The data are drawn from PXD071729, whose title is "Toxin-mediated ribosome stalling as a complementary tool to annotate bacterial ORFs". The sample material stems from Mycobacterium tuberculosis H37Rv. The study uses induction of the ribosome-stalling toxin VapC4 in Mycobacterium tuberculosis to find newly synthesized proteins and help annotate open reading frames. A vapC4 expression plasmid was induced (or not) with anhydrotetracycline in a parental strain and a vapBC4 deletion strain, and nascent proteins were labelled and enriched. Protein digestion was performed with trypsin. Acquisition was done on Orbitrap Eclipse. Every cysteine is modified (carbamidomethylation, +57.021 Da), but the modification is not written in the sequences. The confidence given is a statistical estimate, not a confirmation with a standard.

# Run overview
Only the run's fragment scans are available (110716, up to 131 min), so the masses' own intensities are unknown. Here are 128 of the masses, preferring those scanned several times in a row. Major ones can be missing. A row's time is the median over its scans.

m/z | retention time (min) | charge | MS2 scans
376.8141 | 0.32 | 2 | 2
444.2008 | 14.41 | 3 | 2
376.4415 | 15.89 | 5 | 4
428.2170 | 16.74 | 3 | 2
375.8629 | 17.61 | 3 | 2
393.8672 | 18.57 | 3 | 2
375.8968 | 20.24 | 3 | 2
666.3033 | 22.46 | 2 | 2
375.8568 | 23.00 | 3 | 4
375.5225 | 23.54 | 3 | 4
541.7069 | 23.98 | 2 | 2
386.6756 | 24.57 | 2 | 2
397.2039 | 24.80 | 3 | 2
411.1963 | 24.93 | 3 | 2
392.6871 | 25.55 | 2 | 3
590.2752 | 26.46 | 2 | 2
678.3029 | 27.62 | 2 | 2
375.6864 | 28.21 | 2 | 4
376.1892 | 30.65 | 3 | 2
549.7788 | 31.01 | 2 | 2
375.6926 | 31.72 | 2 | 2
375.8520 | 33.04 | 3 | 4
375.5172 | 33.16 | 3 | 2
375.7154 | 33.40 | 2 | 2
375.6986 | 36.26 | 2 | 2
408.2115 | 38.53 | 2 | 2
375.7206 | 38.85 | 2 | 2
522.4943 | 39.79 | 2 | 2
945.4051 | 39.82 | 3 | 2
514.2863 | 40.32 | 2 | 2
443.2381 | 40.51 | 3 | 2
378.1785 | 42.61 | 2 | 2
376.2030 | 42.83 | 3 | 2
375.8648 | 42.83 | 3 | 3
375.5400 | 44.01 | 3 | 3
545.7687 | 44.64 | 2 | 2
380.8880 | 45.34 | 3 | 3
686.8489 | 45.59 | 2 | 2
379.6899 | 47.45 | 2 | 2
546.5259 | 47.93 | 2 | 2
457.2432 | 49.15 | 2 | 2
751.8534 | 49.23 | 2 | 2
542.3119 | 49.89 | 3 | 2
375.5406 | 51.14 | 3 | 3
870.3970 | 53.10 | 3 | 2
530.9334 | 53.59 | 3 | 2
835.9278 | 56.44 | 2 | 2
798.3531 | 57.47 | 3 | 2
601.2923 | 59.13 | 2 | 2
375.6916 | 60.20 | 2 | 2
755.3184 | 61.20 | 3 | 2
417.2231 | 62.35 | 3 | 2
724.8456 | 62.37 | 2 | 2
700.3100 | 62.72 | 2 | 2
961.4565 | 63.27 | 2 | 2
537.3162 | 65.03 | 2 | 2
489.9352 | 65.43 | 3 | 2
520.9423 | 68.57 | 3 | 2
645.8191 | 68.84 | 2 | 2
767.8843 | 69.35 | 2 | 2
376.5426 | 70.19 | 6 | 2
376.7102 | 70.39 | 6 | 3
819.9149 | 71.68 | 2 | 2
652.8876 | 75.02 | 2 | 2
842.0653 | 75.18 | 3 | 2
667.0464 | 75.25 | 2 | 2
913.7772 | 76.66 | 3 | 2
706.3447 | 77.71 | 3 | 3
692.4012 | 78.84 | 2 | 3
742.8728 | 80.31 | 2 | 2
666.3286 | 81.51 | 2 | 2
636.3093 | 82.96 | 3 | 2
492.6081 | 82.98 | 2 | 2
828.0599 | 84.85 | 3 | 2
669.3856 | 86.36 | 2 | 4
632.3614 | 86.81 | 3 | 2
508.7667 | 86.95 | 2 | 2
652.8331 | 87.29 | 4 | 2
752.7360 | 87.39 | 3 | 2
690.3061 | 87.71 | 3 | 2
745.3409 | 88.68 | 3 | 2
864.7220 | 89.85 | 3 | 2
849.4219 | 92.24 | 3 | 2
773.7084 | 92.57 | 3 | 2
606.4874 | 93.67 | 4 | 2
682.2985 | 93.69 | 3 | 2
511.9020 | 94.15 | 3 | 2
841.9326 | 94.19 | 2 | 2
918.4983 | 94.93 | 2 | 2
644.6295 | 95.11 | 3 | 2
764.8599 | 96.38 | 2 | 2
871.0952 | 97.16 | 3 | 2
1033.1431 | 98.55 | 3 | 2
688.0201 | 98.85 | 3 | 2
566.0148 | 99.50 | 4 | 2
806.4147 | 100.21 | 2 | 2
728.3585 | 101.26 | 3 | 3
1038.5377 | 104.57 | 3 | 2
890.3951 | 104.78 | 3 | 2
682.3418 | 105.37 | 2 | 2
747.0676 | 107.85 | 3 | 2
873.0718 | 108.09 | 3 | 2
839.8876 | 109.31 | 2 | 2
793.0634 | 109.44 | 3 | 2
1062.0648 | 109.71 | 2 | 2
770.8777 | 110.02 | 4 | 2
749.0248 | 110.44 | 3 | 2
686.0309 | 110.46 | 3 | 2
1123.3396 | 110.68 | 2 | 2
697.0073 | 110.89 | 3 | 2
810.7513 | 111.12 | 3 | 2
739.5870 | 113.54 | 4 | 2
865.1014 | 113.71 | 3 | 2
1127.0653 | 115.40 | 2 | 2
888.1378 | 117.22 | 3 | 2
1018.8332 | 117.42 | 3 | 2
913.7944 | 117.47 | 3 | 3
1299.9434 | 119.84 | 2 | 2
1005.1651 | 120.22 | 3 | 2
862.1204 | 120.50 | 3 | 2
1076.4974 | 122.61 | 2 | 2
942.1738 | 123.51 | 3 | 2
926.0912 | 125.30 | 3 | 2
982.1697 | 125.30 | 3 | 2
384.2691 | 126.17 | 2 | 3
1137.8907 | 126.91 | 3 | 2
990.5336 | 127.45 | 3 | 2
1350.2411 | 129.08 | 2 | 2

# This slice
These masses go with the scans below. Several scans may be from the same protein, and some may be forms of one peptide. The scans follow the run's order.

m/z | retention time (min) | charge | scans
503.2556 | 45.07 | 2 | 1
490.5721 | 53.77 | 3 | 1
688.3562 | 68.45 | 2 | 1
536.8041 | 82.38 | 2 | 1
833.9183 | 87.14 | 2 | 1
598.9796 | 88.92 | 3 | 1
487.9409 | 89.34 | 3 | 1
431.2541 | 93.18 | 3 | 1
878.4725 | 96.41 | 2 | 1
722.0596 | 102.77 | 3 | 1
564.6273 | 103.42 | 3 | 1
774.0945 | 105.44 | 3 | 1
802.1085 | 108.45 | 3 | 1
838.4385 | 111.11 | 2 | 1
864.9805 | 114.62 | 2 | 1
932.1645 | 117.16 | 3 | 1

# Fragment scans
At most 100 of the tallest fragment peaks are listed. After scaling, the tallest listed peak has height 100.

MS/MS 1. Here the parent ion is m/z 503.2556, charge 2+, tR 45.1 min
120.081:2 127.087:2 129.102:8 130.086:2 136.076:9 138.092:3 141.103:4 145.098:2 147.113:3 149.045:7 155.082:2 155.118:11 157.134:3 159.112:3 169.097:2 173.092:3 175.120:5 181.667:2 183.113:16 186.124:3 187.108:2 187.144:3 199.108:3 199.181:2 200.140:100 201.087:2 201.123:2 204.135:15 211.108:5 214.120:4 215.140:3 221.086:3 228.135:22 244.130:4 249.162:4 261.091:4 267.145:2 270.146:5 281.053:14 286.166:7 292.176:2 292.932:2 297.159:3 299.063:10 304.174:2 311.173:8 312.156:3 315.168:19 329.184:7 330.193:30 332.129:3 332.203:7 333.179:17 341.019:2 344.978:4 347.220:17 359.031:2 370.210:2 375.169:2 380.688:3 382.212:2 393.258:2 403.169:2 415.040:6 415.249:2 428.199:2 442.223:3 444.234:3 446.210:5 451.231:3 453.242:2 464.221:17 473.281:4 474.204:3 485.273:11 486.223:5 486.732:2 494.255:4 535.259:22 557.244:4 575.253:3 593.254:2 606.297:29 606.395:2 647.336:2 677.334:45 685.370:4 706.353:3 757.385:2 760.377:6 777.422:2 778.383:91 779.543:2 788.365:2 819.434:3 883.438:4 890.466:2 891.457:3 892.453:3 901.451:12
Best hit: NLTAAAMEGK
How sure: very strong, 99%
Source protein: ATP-dependent Clp protease ATP-binding subunit ClpC1 (clpC1, P9WPC9)
Assignments: 147.113 = y1+ +K, 204.135 = y2+ +G, 333.179 = y3+ +E, 464.221 = y4+ +M, 535.259 = y5+ +A, 606.297 = y6+ +A, 677.334 = y7+ +A, 778.383 = y8+ +T, 891.457 = y9+ +L, 228.135 = b2+ +NL, 329.184 = b3+ +T, 129.102 = y1-H2O+, 130.086 = y1-NH3+, 186.124 = y2-H2O+, 187.108 = y2-NH3+, 315.168 = y3-H2O+, 446.210 = y4-H2O+, 760.377 = y8-H2O+, 380.688 = y8-H2O++, 211.108 = b2-NH3+, 311.173 = b3-H2O+, 312.156 = b3-NH3+, 382.212 = b4-H2O+, 200.140 = a2+, 494.255 = precursor-H2O++, 145.098 = int. TA-CO, 155.082 = int. TA-H2O, 173.092 = int. TA, 187.144 = int. LT-CO, 214.120 = int. AAA, 215.140 = int. LT, 244.130 = int. TAA, 261.091 = int. ME, 332.129 = int. AME, 403.169 = int. AAME, 892.453 = y9+ isotope

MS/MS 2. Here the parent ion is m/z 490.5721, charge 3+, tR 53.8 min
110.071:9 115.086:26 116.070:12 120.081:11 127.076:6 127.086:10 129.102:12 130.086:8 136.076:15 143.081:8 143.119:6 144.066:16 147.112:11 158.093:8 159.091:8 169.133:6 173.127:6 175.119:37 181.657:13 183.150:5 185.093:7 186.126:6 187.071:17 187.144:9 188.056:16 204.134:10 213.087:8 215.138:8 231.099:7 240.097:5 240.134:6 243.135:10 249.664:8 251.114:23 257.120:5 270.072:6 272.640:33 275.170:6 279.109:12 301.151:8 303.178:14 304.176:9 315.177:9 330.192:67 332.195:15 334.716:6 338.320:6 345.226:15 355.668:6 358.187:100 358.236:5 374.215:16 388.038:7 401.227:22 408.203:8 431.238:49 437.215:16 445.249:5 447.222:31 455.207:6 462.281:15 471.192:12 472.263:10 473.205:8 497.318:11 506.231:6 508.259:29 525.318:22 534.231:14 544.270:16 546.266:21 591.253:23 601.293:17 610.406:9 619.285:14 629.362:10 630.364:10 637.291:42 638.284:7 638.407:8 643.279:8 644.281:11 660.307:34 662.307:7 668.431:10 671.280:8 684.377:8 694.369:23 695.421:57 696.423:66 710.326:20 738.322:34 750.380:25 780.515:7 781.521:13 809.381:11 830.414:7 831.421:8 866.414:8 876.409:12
Best hit: EGEVHGFLGPN[Deamidated]GAGK
How sure: very strong, 99%
Source protein: Multidrug efflux system ATP-binding protein Rv1218c (Rv1218c, O86311)
Assignments: 147.112 = y1+ +K, 204.134 = y2+ +G, 275.170 = y3+ +A, 332.195 = y4+ +G, 447.222 = y5+ +N[Deamidated], 544.270 = y6+ +P, 272.640 = y6++, 601.293 = y7+ +G, 301.151 = y7++, 187.071 = b2+ +EG, 662.307 = b14++, 129.102 = y1-H2O+, 130.086 = y1-NH3+, 534.231 = b5-H2O+, 591.253 = b6-H2O+, 738.322 = b7-H2O+, 110.071 = imm H, 120.081 = imm F

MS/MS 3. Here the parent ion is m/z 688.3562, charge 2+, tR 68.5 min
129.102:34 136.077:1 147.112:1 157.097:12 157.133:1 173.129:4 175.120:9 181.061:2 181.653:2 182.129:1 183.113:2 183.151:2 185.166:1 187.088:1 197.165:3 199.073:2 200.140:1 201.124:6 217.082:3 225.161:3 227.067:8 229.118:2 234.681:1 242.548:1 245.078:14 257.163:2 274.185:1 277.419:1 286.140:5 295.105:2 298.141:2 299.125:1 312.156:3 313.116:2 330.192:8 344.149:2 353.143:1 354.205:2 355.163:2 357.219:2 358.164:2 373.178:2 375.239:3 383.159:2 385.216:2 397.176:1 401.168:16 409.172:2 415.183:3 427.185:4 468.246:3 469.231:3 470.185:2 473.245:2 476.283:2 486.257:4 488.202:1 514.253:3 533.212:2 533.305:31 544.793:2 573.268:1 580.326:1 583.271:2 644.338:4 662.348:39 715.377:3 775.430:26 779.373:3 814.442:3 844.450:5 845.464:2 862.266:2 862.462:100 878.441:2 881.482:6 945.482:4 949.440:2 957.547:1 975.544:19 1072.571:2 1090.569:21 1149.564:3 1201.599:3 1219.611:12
Best hit: GVEDISIEGTTVR
How sure: very strong, 99%
Source protein: Multidrug efflux system ATP-binding protein Rv1218c (Rv1218c, O86311)
Assignments: 175.120 = y1+ +R, 274.185 = y2+ +V, 375.239 = y3+ +T, 476.283 = y4+ +T, 533.305 = y5+ +G, 662.348 = y6+ +E, 775.430 = y7+ +I, 862.462 = y8+ +S, 975.544 = y9+ +I, 1090.569 = y10+ +D, 1219.611 = y11+ +E, 157.097 = b2+ +GV, 286.140 = b3+ +E, 401.168 = b4+ +D, 514.253 = b5+ +I, 1201.599 = b12+, 257.163 = y2-NH3+, 644.338 = y6-H2O+, 844.450 = y8-H2O+, 957.547 = y9-H2O+, 1072.571 = y10-H2O+, 383.159 = b4-H2O+, 583.271 = b6-H2O+, 129.102 = a2+, 486.257 = a5+, 173.129 = int. IS-CO, 183.113 = int. IS-H2O, 201.124 = int. IS, 217.082 = int. ED-CO, 227.067 = int. ED-H2O, 229.118 = int. VE, 245.078 = int. ED, 344.149 = int. VED, 358.164 = int. EDI

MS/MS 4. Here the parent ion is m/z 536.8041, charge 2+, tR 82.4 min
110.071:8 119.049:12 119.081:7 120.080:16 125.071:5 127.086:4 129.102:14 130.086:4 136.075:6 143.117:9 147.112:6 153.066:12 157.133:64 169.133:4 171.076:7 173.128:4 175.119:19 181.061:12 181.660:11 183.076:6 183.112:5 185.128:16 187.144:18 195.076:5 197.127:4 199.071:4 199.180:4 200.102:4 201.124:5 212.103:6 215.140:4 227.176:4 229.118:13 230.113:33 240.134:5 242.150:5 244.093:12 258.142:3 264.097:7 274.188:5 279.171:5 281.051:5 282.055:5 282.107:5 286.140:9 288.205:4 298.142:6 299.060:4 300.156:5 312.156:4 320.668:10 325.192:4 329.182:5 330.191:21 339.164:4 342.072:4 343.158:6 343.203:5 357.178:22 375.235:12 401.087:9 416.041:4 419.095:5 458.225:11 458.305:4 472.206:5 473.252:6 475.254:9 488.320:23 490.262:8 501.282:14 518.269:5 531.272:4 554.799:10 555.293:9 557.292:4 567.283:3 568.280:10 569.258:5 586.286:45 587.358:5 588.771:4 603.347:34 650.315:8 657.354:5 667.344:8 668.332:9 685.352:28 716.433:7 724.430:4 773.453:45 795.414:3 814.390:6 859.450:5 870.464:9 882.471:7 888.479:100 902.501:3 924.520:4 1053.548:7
Best hit: ALDGLDLTVR
How sure: very strong, 99%
Source protein: Multidrug efflux system ATP-binding protein Rv1218c (Rv1218c, O86311)
Assignments: 175.119 = y1+ +R, 274.188 = y2+ +V, 375.235 = y3+ +T, 488.320 = y4+ +L, 603.347 = y5+ +D, 716.433 = y6+ +L, 773.453 = y7+ +G, 888.479 = y8+ +D, 501.282 = y9++ +L, 185.128 = b2+ +AL, 300.156 = b3+ +D, 357.178 = b4+ +G, 870.464 = y8-H2O+, 339.164 = b4-H2O+, 567.283 = b6-H2O+, 157.133 = a2+, 329.182 = a4+, 286.140 = int. LDG

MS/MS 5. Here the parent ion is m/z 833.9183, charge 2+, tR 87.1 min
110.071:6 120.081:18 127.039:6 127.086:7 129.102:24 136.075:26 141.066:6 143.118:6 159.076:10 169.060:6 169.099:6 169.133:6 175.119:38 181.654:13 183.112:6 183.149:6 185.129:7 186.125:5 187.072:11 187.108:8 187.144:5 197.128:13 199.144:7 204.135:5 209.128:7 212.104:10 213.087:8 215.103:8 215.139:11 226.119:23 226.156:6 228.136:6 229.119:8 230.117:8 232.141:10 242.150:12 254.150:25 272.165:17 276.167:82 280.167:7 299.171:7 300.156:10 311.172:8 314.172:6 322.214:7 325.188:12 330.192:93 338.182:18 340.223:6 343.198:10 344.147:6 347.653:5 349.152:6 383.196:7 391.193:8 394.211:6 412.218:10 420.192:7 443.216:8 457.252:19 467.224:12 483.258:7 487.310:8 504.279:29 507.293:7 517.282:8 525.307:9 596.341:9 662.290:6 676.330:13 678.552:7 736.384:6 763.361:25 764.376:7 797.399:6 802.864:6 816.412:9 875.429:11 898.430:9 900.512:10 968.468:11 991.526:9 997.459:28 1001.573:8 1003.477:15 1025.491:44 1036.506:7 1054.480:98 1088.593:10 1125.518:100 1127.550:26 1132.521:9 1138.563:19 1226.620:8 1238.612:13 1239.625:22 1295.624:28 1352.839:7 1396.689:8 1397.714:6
Best hit: GELQTIGATTLDEYR
How sure: very strong, 99%
Source protein: ATP-dependent Clp protease ATP-binding subunit ClpC1 (clpC1, P9WPC9)
Assignments: 175.119 = y1+ +R, 338.182 = y2+ +Y, 467.224 = y3+ +E, 968.468 = y8+, 1025.491 = y9+ +G, 1138.563 = y10+ +I, 1239.625 = y11+ +T, 187.072 = b2+ +GE, 300.156 = b3+ +L, 169.060 = b2-H2O+, 159.076 = a2+, 272.165 = a3+, 136.075 = imm Y
Likely interfering peptide: GTLTGLAGYASGDLDTR (2+, m/z 834.42): 276.167 = y2+, 391.193 = y3+, 504.279 = y4+, 676.330 = y6+, 763.361 = y7+, 997.459 = y9+, 1054.480 = y10+, 1125.518 = y11+, 1295.624 = y13+

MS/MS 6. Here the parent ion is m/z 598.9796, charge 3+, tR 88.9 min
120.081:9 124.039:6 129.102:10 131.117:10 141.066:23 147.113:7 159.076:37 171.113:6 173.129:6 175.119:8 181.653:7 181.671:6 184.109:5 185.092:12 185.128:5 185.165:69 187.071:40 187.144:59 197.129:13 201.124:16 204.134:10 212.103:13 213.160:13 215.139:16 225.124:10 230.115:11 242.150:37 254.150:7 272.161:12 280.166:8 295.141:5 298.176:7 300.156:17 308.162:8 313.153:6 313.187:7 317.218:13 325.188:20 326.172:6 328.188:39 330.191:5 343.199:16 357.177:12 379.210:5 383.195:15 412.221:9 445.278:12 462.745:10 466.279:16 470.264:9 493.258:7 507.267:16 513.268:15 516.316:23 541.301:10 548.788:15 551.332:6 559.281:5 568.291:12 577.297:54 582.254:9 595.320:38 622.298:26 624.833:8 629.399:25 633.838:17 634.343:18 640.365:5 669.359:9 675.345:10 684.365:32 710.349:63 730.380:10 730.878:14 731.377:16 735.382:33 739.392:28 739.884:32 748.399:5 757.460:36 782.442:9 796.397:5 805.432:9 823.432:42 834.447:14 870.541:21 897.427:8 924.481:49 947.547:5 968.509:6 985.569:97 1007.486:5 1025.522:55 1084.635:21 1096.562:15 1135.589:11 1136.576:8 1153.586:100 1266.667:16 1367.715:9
Compared with scan 5, this peptide measures about 128.09 Da heavier. The peaks in common include that scan's b2+ and b3+. Shifted by that mass: that scan's y2+ to 466.279 (y3+ here), y3+ to 595.320 (y4+ here), y8+ to 1096.562 (y9+ here), y9+ to 1153.586 (y10+ here), y10+ to 1266.667 (y11+ here).
Best hit: GELQTIGATTLDEYRK
How sure: very strong, 99%
Source protein: ATP-dependent Clp protease ATP-binding subunit ClpC1 (clpC1, P9WPC9)
Assignments: 147.113 = y1+ +K, 466.279 = y3+ +YR, 595.320 = y4+ +E, 710.349 = y5+ +D, 823.432 = y6+ +L, 412.221 = y6++, 924.481 = y7+ +T, 462.745 = y7++, 1025.522 = y8+ +T, 513.268 = y8++, 1096.562 = y9+ +A, 548.788 = y9++, 1153.586 = y10+ +G, 577.297 = y10++, 1266.667 = y11+ +I, 633.838 = y11++, 1367.715 = y12+ +T, 684.365 = y12++, 748.399 = y13++ +Q, 187.071 = b2+ +GE, 300.156 = b3+ +L, 129.102 = y1-H2O+, 805.432 = y6-H2O+, 1135.589 = y10-H2O+, 568.291 = y10-H2O++, 624.833 = y11-H2O++, 739.392 = y13-H2O++, 739.884 = y13-NH3++, 159.076 = a2+, 272.161 = a3+, 171.113 = int. IG, 187.144 = int. TI-CO, 197.129 = int. TI-H2O, 212.103 = int. QT-H2O, 215.139 = int. TI, 230.115 = int. QT, 242.150 = int. LQ, 325.188 = int. LQT-H2O, 343.199 = int. LQT, 634.343 = y11++ isotope
Likely interfering peptide: IVDIQLAQLGK (2+, m/z 599.36): 204.134 = y2+, 213.160 = b2+, 317.218 = y3+, 328.188 = b3+, 445.278 = y4+, 516.316 = y5+, 629.399 = y6+, 757.460 = y7+, 870.541 = y8+, 985.569 = y9+, 1084.635 = y10+

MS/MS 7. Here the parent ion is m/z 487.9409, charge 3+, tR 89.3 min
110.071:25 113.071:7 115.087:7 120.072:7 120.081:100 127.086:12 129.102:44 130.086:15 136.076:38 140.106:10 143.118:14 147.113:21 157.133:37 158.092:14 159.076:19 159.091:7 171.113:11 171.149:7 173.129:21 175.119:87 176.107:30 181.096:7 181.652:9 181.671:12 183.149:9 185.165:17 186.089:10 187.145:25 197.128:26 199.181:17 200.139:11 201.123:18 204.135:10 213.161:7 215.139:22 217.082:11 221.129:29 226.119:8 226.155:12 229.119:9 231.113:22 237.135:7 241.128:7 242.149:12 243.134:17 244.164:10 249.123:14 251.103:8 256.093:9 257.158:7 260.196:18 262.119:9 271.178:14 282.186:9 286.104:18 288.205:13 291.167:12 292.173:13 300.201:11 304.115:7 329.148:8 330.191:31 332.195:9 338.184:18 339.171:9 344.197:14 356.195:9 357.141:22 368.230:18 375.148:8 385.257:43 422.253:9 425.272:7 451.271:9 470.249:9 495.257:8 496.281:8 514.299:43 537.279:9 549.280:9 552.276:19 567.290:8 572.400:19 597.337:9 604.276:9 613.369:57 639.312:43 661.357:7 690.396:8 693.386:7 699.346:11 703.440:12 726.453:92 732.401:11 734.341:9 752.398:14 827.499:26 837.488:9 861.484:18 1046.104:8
Best hit: QQVIQLLSGYQGK
How sure: strong, 90%
Source protein: ATP-dependent Clp protease ATP-binding subunit ClpC1 (clpC1, P9WPC9)
Assignments: 147.113 = y1+ +K, 204.135 = y2+ +G, 332.195 = y3+ +Q, 495.257 = y4+ +Y, 552.276 = y5+ +G, 639.312 = y6+ +S, 752.398 = y7+ +L, 356.195 = b3+ +QQV, 597.337 = b5+ +IQ, 129.102 = y1-H2O+, 130.086 = y1-NH3+, 338.184 = b3-H2O+, 339.171 = b3-NH3+, 451.271 = b4-H2O+, 693.386 = b6-NH3+, 136.076 = imm Y

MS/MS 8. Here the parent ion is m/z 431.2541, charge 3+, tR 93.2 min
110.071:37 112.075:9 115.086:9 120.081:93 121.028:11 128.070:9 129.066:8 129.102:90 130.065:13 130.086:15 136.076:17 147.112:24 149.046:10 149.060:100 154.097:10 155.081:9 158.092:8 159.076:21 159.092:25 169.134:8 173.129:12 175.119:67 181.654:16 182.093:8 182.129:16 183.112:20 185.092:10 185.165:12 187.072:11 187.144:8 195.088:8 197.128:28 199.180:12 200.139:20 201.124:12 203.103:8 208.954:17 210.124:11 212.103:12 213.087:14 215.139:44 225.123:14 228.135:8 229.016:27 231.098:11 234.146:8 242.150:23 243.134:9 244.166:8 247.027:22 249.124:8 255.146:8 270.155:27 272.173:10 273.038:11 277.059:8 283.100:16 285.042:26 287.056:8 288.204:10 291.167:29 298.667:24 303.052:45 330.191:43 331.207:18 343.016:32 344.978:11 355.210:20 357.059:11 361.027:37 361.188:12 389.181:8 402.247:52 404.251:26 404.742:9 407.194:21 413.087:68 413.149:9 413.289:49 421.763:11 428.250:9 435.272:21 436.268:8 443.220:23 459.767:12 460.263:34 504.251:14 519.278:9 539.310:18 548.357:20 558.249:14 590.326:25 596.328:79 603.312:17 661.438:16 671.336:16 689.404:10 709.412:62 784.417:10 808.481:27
Best hit: ELIQVLGHAGVR
How sure: very strong, 99%
Source protein: Multidrug efflux system ATP-binding protein Rv1218c (Rv1218c, O86311)
Assignments: 175.119 = y1+ +R, 331.207 = y3+ +GV, 402.247 = y4+ +A, 539.310 = y5+ +H, 270.155 = y5++, 596.328 = y6+ +G, 298.667 = y6++, 709.412 = y7+ +L, 355.210 = y7++, 808.481 = y8+ +V, 404.742 = y8++, 243.134 = b2+ +EL, 158.092 = y1-NH3+, 460.263 = y9-NH3++, 225.123 = b2-H2O+, 215.139 = a2+, 228.135 = int. AGV, 110.071 = imm H
Likely interfering peptide: KYDPVVWLGSK (3+, m/z 431.24): 147.112 = y1+, 234.146 = y2+, 291.167 = y3+, 404.251 = y4+, 407.194 = b3+, 590.326 = y5+, 603.312 = b5+, 689.404 = y6+

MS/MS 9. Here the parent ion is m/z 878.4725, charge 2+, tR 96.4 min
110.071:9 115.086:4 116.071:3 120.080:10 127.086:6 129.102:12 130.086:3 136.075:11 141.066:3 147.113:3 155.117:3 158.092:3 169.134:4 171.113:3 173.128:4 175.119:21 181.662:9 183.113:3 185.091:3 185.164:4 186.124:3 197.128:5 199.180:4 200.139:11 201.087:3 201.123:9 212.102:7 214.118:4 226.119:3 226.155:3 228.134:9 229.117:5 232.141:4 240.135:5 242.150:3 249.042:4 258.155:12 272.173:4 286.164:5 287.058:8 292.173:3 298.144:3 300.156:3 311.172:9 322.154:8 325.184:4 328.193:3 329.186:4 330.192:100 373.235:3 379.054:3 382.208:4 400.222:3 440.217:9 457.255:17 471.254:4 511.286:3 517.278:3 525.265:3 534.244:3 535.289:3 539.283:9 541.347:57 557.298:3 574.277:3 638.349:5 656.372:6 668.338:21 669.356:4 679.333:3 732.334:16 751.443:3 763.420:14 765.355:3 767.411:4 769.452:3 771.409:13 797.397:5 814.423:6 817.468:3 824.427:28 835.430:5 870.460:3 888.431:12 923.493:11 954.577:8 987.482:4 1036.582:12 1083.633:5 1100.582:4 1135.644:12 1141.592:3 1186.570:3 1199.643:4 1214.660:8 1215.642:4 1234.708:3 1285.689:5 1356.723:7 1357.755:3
Against scan 1, the neutral mass is about 750.43 Da heavier. Recurring here: that scan's b2+ and b3+. Shifted by that mass: that scan's y2+ to 954.577 (y9+ here), y3+ to 1083.633 (y10+ here), y4+ to 1214.660 (y11+ here), y5+ to 1285.689 (y12+ here), y6+ to 1356.723 (y13+ here).
Best hit: NLTAAAMEGKLDPVIGR
How sure: very strong, 99%
Source protein: ATP-dependent Clp protease ATP-binding subunit ClpC1 (clpC1, P9WPC9)
Assignments: 175.119 = y1+ +R, 232.141 = y2+ +G, 541.347 = y5+ +PVI, 656.372 = y6+ +D, 769.452 = y7+ +L, 954.577 = y9+ +GK, 1083.633 = y10+ +E, 1214.660 = y11+ +M, 1285.689 = y12+ +A, 1356.723 = y13+ +A, 228.134 = b2+ +NL, 329.186 = b3+ +T, 400.222 = b4+ +A, 471.254 = b5+ +A, 987.482 = b10+, 1100.582 = b11+ +L, 158.092 = y1-NH3+, 328.193 = y3-NH3+, 751.443 = y7-H2O+, 311.172 = b3-H2O+, 382.208 = b4-H2O+, 525.265 = b6-NH3+, 200.139 = a2+, 214.118 = int. AAA

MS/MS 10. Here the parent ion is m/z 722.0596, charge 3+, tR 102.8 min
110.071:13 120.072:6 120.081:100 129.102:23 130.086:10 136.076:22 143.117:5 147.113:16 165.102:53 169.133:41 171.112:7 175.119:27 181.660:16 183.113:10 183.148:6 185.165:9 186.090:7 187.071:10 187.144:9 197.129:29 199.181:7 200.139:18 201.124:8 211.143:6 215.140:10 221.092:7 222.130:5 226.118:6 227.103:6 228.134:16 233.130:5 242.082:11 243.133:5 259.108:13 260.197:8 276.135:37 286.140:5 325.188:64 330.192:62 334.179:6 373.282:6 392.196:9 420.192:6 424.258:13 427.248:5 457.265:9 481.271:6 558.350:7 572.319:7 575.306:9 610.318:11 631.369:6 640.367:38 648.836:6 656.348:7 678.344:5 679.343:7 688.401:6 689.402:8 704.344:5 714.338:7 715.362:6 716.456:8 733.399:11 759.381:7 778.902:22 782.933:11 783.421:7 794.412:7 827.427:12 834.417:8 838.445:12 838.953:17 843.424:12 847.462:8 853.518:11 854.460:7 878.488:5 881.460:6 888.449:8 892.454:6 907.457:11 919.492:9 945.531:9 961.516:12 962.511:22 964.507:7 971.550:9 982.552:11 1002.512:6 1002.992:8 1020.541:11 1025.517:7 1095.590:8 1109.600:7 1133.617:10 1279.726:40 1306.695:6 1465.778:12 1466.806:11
Best hit: FQPVQVGEPTVEHTIEILK
How sure: very strong, 99%
Source protein: ATP-dependent Clp protease ATP-binding subunit ClpC1 (clpC1, P9WPC9)
Assignments: 147.113 = y1+ +K, 260.197 = y2+ +L, 373.282 = y3+ +I, 187.144 = y3++, 716.456 = y6+ +TIE, 853.518 = y7+ +H, 982.552 = y8+ +E, 1279.726 = y11+ +PTV, 640.367 = y11++, 1465.778 = y13+ +GE, 733.399 = y13++, 782.933 = y14++ +V, 276.135 = b2+ +FQ, 129.102 = y1-H2O+, 130.086 = y1-NH3+, 838.445 = y15-NH3++, 259.108 = b2-NH3+, 286.140 = int. VGE, 325.188 = int. QPV, 424.258 = int. PVQV, 457.265 = int. TIEI, 610.318 = int. PVQVGE, 110.071 = imm H, 120.081 = imm F, 838.953 = y15-NH3++ isotope

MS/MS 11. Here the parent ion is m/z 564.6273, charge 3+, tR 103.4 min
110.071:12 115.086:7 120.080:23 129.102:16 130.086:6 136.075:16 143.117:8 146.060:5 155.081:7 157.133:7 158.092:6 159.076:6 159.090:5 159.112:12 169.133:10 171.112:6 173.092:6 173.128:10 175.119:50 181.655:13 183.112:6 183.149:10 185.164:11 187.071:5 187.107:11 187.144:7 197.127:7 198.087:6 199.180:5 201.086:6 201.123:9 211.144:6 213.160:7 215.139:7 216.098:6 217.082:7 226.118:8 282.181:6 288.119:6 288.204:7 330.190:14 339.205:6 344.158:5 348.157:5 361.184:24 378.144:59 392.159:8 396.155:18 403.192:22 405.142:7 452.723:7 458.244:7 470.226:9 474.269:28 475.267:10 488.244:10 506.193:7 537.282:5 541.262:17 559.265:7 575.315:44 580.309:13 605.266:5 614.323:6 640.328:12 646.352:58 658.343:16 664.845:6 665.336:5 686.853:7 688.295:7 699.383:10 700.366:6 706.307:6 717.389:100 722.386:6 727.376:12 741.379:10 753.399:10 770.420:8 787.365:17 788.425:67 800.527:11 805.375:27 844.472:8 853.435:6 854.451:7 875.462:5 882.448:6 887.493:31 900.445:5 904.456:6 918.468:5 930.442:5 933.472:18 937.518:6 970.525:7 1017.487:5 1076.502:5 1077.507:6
Best hit: VSITDAAM[Oxidation]VAAATLADR
How sure: very strong, 99%
Source protein: ATP-dependent Clp protease ATP-binding subunit ClpC1 (clpC1, P9WPC9)
Assignments: 175.119 = y1+ +R, 361.184 = y3+ +AD, 474.269 = y4+ +L, 575.315 = y5+ +T, 646.352 = y6+ +A, 717.389 = y7+ +A, 788.425 = y8+ +A, 887.493 = y9+ +V, 187.107 = b2+ +VS, 658.343 = b7+, 805.375 = b8+ +M[Oxidation], 904.456 = b9+ +V, 158.092 = y1-NH3+, 344.158 = y3-NH3+, 699.383 = y7-H2O+, 700.366 = y7-NH3+, 770.420 = y8-H2O+, 970.525 = y10-CH4SO+, 1017.487 = y10-NH3+, 282.181 = b3-H2O+, 640.328 = b7-H2O+, 741.379 = b8-CH4SO+, 787.365 = b8-H2O+, 159.112 = a2+, 143.117 = int. VA-CO, 155.081 = int. AT-H2O, 159.076 = int. DA-CO, 171.112 = int. VA, 173.092 = int. AT, 173.128 = int. SI-CO, 183.112 = int. SI-H2O, 187.071 = int. DA, 187.144 = int. IT-CO, 197.127 = int. IT-H2O, 201.123 = int. SI, 215.139 = int. IT, 217.082 = int. TD, 288.119 = int. TDA, 405.142 = int. DAAM[Oxidation]

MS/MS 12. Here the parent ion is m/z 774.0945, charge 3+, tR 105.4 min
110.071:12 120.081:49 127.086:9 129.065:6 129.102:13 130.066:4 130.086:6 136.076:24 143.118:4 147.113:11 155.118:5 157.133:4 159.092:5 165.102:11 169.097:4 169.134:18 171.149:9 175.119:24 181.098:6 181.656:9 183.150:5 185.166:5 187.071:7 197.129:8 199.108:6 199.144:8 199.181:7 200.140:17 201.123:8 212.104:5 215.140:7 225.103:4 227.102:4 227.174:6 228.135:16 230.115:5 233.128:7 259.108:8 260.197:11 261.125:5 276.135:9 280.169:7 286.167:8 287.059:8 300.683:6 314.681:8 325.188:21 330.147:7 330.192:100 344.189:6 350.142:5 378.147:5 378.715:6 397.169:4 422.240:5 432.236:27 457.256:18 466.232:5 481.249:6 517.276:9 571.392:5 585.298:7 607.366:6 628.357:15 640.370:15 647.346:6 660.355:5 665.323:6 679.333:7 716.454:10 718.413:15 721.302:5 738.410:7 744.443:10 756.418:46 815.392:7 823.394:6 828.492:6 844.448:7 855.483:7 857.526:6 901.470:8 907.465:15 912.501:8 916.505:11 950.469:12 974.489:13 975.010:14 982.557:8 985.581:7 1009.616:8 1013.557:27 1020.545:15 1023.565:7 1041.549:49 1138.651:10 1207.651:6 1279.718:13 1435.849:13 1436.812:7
Relative to scan 10, this peptide measures about 156.10 Da heavier. Recurring here: scan 10's y1+, y2+, y6+, y8+, y11+ and y11++. Moved by the same mass: that scan's b2+ to 432.236 (b3+ here).
Best hit: RFQPVQVGEPTVEHTIEILK
How sure: very strong, 99%
Source protein: ATP-dependent Clp protease ATP-binding subunit ClpC1 (clpC1, P9WPC9)
Assignments: 147.113 = y1+ +K, 260.197 = y2+ +L, 716.454 = y6+, 982.557 = y8+ +EH, 1279.718 = y11+ +PTV, 640.370 = y11++, 432.236 = b3+ +RFQ, 628.357 = b5+ +PV, 314.681 = b5++, 756.418 = b6+ +Q, 378.715 = b6++, 855.483 = b7+ +V, 912.501 = b8+ +G, 1041.549 = b9+ +E, 974.489 = b17++, 129.102 = y1-H2O+, 130.086 = y1-NH3+, 286.167 = b2-H2O+, 738.410 = b6-H2O+, 901.470 = b16-NH3++, 1013.557 = a9+, 325.188 = int. QPV, 665.323 = int. PTVEHT, 110.071 = imm H, 120.081 = imm F

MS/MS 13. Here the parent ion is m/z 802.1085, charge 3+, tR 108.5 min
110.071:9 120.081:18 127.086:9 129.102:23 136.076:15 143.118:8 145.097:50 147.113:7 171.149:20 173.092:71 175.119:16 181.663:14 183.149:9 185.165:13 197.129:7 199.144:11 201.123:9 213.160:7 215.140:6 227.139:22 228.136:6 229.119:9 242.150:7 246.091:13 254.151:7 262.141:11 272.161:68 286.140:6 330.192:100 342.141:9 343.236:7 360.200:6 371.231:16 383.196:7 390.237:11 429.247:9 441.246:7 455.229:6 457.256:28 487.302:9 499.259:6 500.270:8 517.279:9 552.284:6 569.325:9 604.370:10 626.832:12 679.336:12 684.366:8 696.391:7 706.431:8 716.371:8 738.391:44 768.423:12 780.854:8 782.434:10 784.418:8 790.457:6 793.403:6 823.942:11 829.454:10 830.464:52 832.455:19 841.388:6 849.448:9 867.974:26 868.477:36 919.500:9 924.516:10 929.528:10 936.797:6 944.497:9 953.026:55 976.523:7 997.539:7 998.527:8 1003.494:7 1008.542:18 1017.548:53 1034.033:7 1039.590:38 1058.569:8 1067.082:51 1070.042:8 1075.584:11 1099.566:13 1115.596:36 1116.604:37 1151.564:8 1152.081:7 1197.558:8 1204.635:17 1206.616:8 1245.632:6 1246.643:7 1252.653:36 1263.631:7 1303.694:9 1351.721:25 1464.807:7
Best hit: TAVVEGLAQAIVHGEVPETLKDK
How sure: very strong, 99%
Source protein: ATP-dependent Clp protease ATP-binding subunit ClpC1 (clpC1, P9WPC9)
Assignments: 147.113 = y1+ +K, 262.141 = y2+ +D, 390.237 = y3+ +K, 604.370 = y5+ +TL, 830.464 = y7+ +PE, 929.528 = y8+ +V, 1058.569 = y9+ +E, 1115.596 = y10+ +G, 1252.653 = y11+ +H, 626.832 = y11++, 1351.721 = y12+ +V, 1464.807 = y13+ +I, 768.423 = y14++ +A, 832.455 = y15++ +Q, 867.974 = y16++ +A, 924.516 = y17++ +L, 953.026 = y18++ +G, 1017.548 = y19++ +E, 1067.082 = y20++ +V, 173.092 = b2+ +TA, 272.161 = b3+ +V, 371.231 = b4+ +V, 500.270 = b5+ +E, 738.391 = b15++, 129.102 = y1-H2O+, 823.942 = y15-NH3++, 1008.542 = y19-H2O++, 254.151 = b3-H2O+, 145.097 = a2+, 343.236 = a4+, 171.149 = int. VV-CO, 185.165 = int. IV-CO, 197.129 = int. VP, 199.144 = int. VV, 201.123 = int. VE-CO, 213.160 = int. IV, 215.140 = int. TL, 229.119 = int. VE, 242.150 = int. GLA, 286.140 = int. VEG, 383.196 = int. GEVP, 110.071 = imm H, 868.477 = y16++ isotope, 1116.604 = y10+ isotope

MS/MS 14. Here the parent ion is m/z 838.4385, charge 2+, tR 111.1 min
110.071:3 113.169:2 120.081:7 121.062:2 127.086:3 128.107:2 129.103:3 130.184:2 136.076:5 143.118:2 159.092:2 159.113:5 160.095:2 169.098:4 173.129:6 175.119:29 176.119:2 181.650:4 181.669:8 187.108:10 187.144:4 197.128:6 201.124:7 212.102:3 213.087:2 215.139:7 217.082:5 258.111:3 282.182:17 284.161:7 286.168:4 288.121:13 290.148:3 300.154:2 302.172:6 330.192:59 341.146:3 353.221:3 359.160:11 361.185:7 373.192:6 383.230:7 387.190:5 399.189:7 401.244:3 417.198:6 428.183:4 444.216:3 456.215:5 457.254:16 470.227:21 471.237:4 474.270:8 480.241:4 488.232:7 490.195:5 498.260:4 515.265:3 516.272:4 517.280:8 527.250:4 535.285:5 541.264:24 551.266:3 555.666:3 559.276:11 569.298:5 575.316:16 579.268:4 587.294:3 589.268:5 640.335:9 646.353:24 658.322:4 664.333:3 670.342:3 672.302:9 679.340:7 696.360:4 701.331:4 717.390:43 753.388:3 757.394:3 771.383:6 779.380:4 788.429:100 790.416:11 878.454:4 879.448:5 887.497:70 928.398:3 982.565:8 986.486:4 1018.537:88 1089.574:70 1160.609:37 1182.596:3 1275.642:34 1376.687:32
Relative to scan 11, the neutral mass is about 16.00 Da lighter. Shared peaks include scan 11's y1+, y3+, y4+, y5+, y6+, y7+, y8+ and y9+.
Best hit: VSITDAAMVAAATLADR
How sure: very strong, 99%
Source protein: ATP-dependent Clp protease ATP-binding subunit ClpC1 (clpC1, P9WPC9)
Assignments: 175.119 = y1+ +R, 290.148 = y2+ +D, 361.185 = y3+ +A, 474.270 = y4+ +L, 575.316 = y5+ +T, 646.353 = y6+ +A, 717.390 = y7+ +A, 788.429 = y8+ +A, 887.497 = y9+ +V, 1018.537 = y10+ +M, 1089.574 = y11+ +A, 1160.609 = y12+ +A, 1275.642 = y13+ +D, 1376.687 = y14+ +T, 187.108 = b2+ +VS, 401.244 = b4+ +IT, 516.272 = b5+ +D, 169.098 = b2-H2O+, 282.182 = b3-H2O+, 383.230 = b4-H2O+, 498.260 = b5-H2O+, 569.298 = b6-H2O+, 640.335 = b7-H2O+, 159.113 = a2+, 173.129 = int. SI-CO, 187.144 = int. IT-CO, 197.128 = int. IT-H2O, 201.124 = int. SI, 215.139 = int. IT, 217.082 = int. TD, 258.111 = int. DAA, 284.161 = int. SIT-H2O, 288.121 = int. TDA, 300.154 = int. LAD, 302.172 = int. SIT, 359.160 = int. TDAA, 373.192 = int. AAMV, 417.198 = int. SITD

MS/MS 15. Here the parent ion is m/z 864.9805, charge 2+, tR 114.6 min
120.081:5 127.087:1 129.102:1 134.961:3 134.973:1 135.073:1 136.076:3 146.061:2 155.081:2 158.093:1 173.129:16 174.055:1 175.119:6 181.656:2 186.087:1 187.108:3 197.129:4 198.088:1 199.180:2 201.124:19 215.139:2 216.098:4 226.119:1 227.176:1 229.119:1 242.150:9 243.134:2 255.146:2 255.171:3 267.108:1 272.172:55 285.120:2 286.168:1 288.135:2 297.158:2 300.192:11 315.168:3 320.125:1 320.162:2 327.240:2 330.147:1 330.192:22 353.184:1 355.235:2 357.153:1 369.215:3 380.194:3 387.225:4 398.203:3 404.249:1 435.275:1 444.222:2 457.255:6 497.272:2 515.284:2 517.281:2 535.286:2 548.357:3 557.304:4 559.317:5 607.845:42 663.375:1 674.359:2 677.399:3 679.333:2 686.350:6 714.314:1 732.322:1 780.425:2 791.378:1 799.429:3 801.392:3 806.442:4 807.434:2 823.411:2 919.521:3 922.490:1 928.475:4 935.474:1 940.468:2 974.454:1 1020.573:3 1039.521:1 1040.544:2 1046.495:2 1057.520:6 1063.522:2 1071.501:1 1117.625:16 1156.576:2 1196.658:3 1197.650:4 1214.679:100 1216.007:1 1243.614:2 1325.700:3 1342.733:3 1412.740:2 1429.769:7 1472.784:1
Best hit: SLVSQPPTLEELFLR
How sure: very strong, 99%
Source protein: Multidrug efflux system ATP-binding protein Rv1218c (Rv1218c, O86311)
Assignments: 175.119 = y1+ +R, 435.275 = y3+ +FL, 548.357 = y4+ +L, 677.399 = y5+ +E, 806.442 = y6+ +E, 919.521 = y7+ +L, 1020.573 = y8+ +T, 1117.625 = y9+ +P, 559.317 = y9++, 1214.679 = y10+ +P, 607.845 = y10++, 1342.733 = y11+ +Q, 1429.769 = y12+ +S, 201.124 = b2+ +SL, 300.192 = b3+ +V, 387.225 = b4+ +S, 515.284 = b5+ +Q, 158.093 = y1-NH3+, 1196.658 = y10-H2O+, 1197.650 = y10-NH3+, 1325.700 = y11-NH3+, 1412.740 = y12-NH3+, 369.215 = b4-H2O+, 497.272 = b5-H2O+, 173.129 = a2+, 187.108 = int. VS, 197.129 = int. TL-H2O, 198.088 = int. SQ-H2O, 215.139 = int. TL, 216.098 = int. SQ, 226.119 = int. QP, 243.134 = int. LE, 297.158 = int. VSQ-H2O, 315.168 = int. VSQ, 120.081 = imm F

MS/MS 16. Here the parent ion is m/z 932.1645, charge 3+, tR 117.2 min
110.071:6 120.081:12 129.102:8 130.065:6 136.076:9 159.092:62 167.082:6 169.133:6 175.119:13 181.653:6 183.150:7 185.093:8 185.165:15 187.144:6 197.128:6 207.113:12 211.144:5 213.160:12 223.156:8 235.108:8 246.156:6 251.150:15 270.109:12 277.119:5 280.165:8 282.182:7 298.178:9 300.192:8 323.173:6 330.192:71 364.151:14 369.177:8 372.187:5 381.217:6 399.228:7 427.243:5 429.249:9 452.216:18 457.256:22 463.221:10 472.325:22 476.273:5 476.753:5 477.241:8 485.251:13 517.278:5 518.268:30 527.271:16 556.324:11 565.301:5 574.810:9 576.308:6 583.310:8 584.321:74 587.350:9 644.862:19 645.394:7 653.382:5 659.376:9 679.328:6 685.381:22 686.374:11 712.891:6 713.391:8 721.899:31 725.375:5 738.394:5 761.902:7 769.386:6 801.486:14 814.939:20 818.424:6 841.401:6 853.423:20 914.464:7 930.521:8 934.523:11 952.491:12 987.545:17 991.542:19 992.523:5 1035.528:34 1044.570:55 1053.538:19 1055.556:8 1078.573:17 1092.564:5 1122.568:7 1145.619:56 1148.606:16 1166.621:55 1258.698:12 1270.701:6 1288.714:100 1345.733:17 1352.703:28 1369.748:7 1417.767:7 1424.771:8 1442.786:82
Best hit: HIAYVPGDVTLWPSLTGGETIDLLAR
How sure: very strong, 99%
Source protein: Multidrug efflux system ATP-binding protein Rv1218c (Rv1218c, O86311)
Assignments: 175.119 = y1+ +R, 246.156 = y2+ +A, 472.325 = y4+ +LL, 587.350 = y5+ +D, 801.486 = y7+ +TI, 930.521 = y8+ +E, 987.545 = y9+ +G, 1044.570 = y10+ +G, 1145.619 = y11+ +T, 1258.698 = y12+ +L, 1345.733 = y13+ +S, 1442.786 = y14+ +P, 721.899 = y14++, 814.939 = y15++ +W, 251.150 = b2+ +HI, 485.251 = b4+ +AY, 584.321 = b5+ +V, 738.394 = b7+ +PG, 853.423 = b8+ +D, 952.491 = b9+ +V, 476.753 = b9++, 1053.538 = b10+ +T, 527.271 = b10++, 1166.621 = b11+ +L, 1352.703 = b12+ +W, 725.375 = b13++ +P, 457.256 = y8-NH3++, 1424.771 = y14-H2O+, 712.891 = y14-H2O++, 713.391 = y14-NH3++, 1035.528 = b10-H2O+, 518.268 = b10-H2O++, 1148.606 = b11-H2O+, 574.810 = b11-H2O++, 223.156 = a2+, 556.324 = a5+, 167.082 = int. PS-H2O, 169.133 = int. VP-CO, 185.093 = int. PS, 197.128 = int. VP, 207.113 = int. AY-CO, 235.108 = int. AY, 270.109 = int. PGD, 280.165 = int. PSL-H2O, 298.178 = int. PSL, 369.177 = int. VPGD, 399.228 = int. PSLT, 583.310 = int. PGDVTL, 110.071 = imm H, 136.076 = imm Y, 159.092 = imm W
Likely interfering peptide: IVSFEPLSGPFTILESK (2+, m/z 932.51): 213.160 = b2+, 300.192 = b3+, 476.273 = y4+, 576.308 = b5+, 934.523 = y8+, 991.542 = y9+, 1078.573 = y10+, 1288.714 = y12+, 1417.767 = y13+

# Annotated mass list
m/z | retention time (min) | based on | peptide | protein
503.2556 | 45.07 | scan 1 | NLTAAAMEGK | clpC1
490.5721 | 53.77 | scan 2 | EGEVHGFLGPN[Deamidated]GAGK | Rv1218c
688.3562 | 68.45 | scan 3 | GVEDISIEGTTVR | Rv1218c
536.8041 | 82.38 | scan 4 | ALDGLDLTVR | Rv1218c
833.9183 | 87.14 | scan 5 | GELQTIGATTLDEYR | clpC1
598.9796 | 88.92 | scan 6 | GELQTIGATTLDEYRK | clpC1
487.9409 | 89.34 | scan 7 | QQVIQLLSGYQGK | clpC1
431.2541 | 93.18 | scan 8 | ELIQVLGHAGVR | Rv1218c
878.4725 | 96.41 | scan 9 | NLTAAAMEGKLDPVIGR | clpC1
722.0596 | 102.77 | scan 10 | FQPVQVGEPTVEHTIEILK | clpC1
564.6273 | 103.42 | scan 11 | VSITDAAM[Oxidation]VAAATLADR | clpC1
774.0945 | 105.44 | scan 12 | RFQPVQVGEPTVEHTIEILK | clpC1
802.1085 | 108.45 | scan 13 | TAVVEGLAQAIVHGEVPETLKDK | clpC1
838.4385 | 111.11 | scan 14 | VSITDAAMVAAATLADR | clpC1
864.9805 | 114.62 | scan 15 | SLVSQPPTLEELFLR | Rv1218c
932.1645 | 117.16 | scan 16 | HIAYVPGDVTLWPSLTGGETIDLLAR | Rv1218c

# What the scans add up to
- Scans 1, 5, 6, 7, 9, 10, 11, 12, 13 and 14: 9 peptides of ATP-dependent Clp protease ATP-binding subunit ClpC1 (clpC1, P9WPC9). These scans cover residues 136-148, 177-193, 223-245, 315-330, 341-360 and 372-388 of its 848 residues.
- Scans 2, 3, 4, 8, 15 and 16: 6 peptides of Multidrug efflux system ATP-binding protein Rv1218c (Rv1218c, O86311). These scans cover residues 24-48, 83-108, 246-258 and 268-294 of its 311 residues.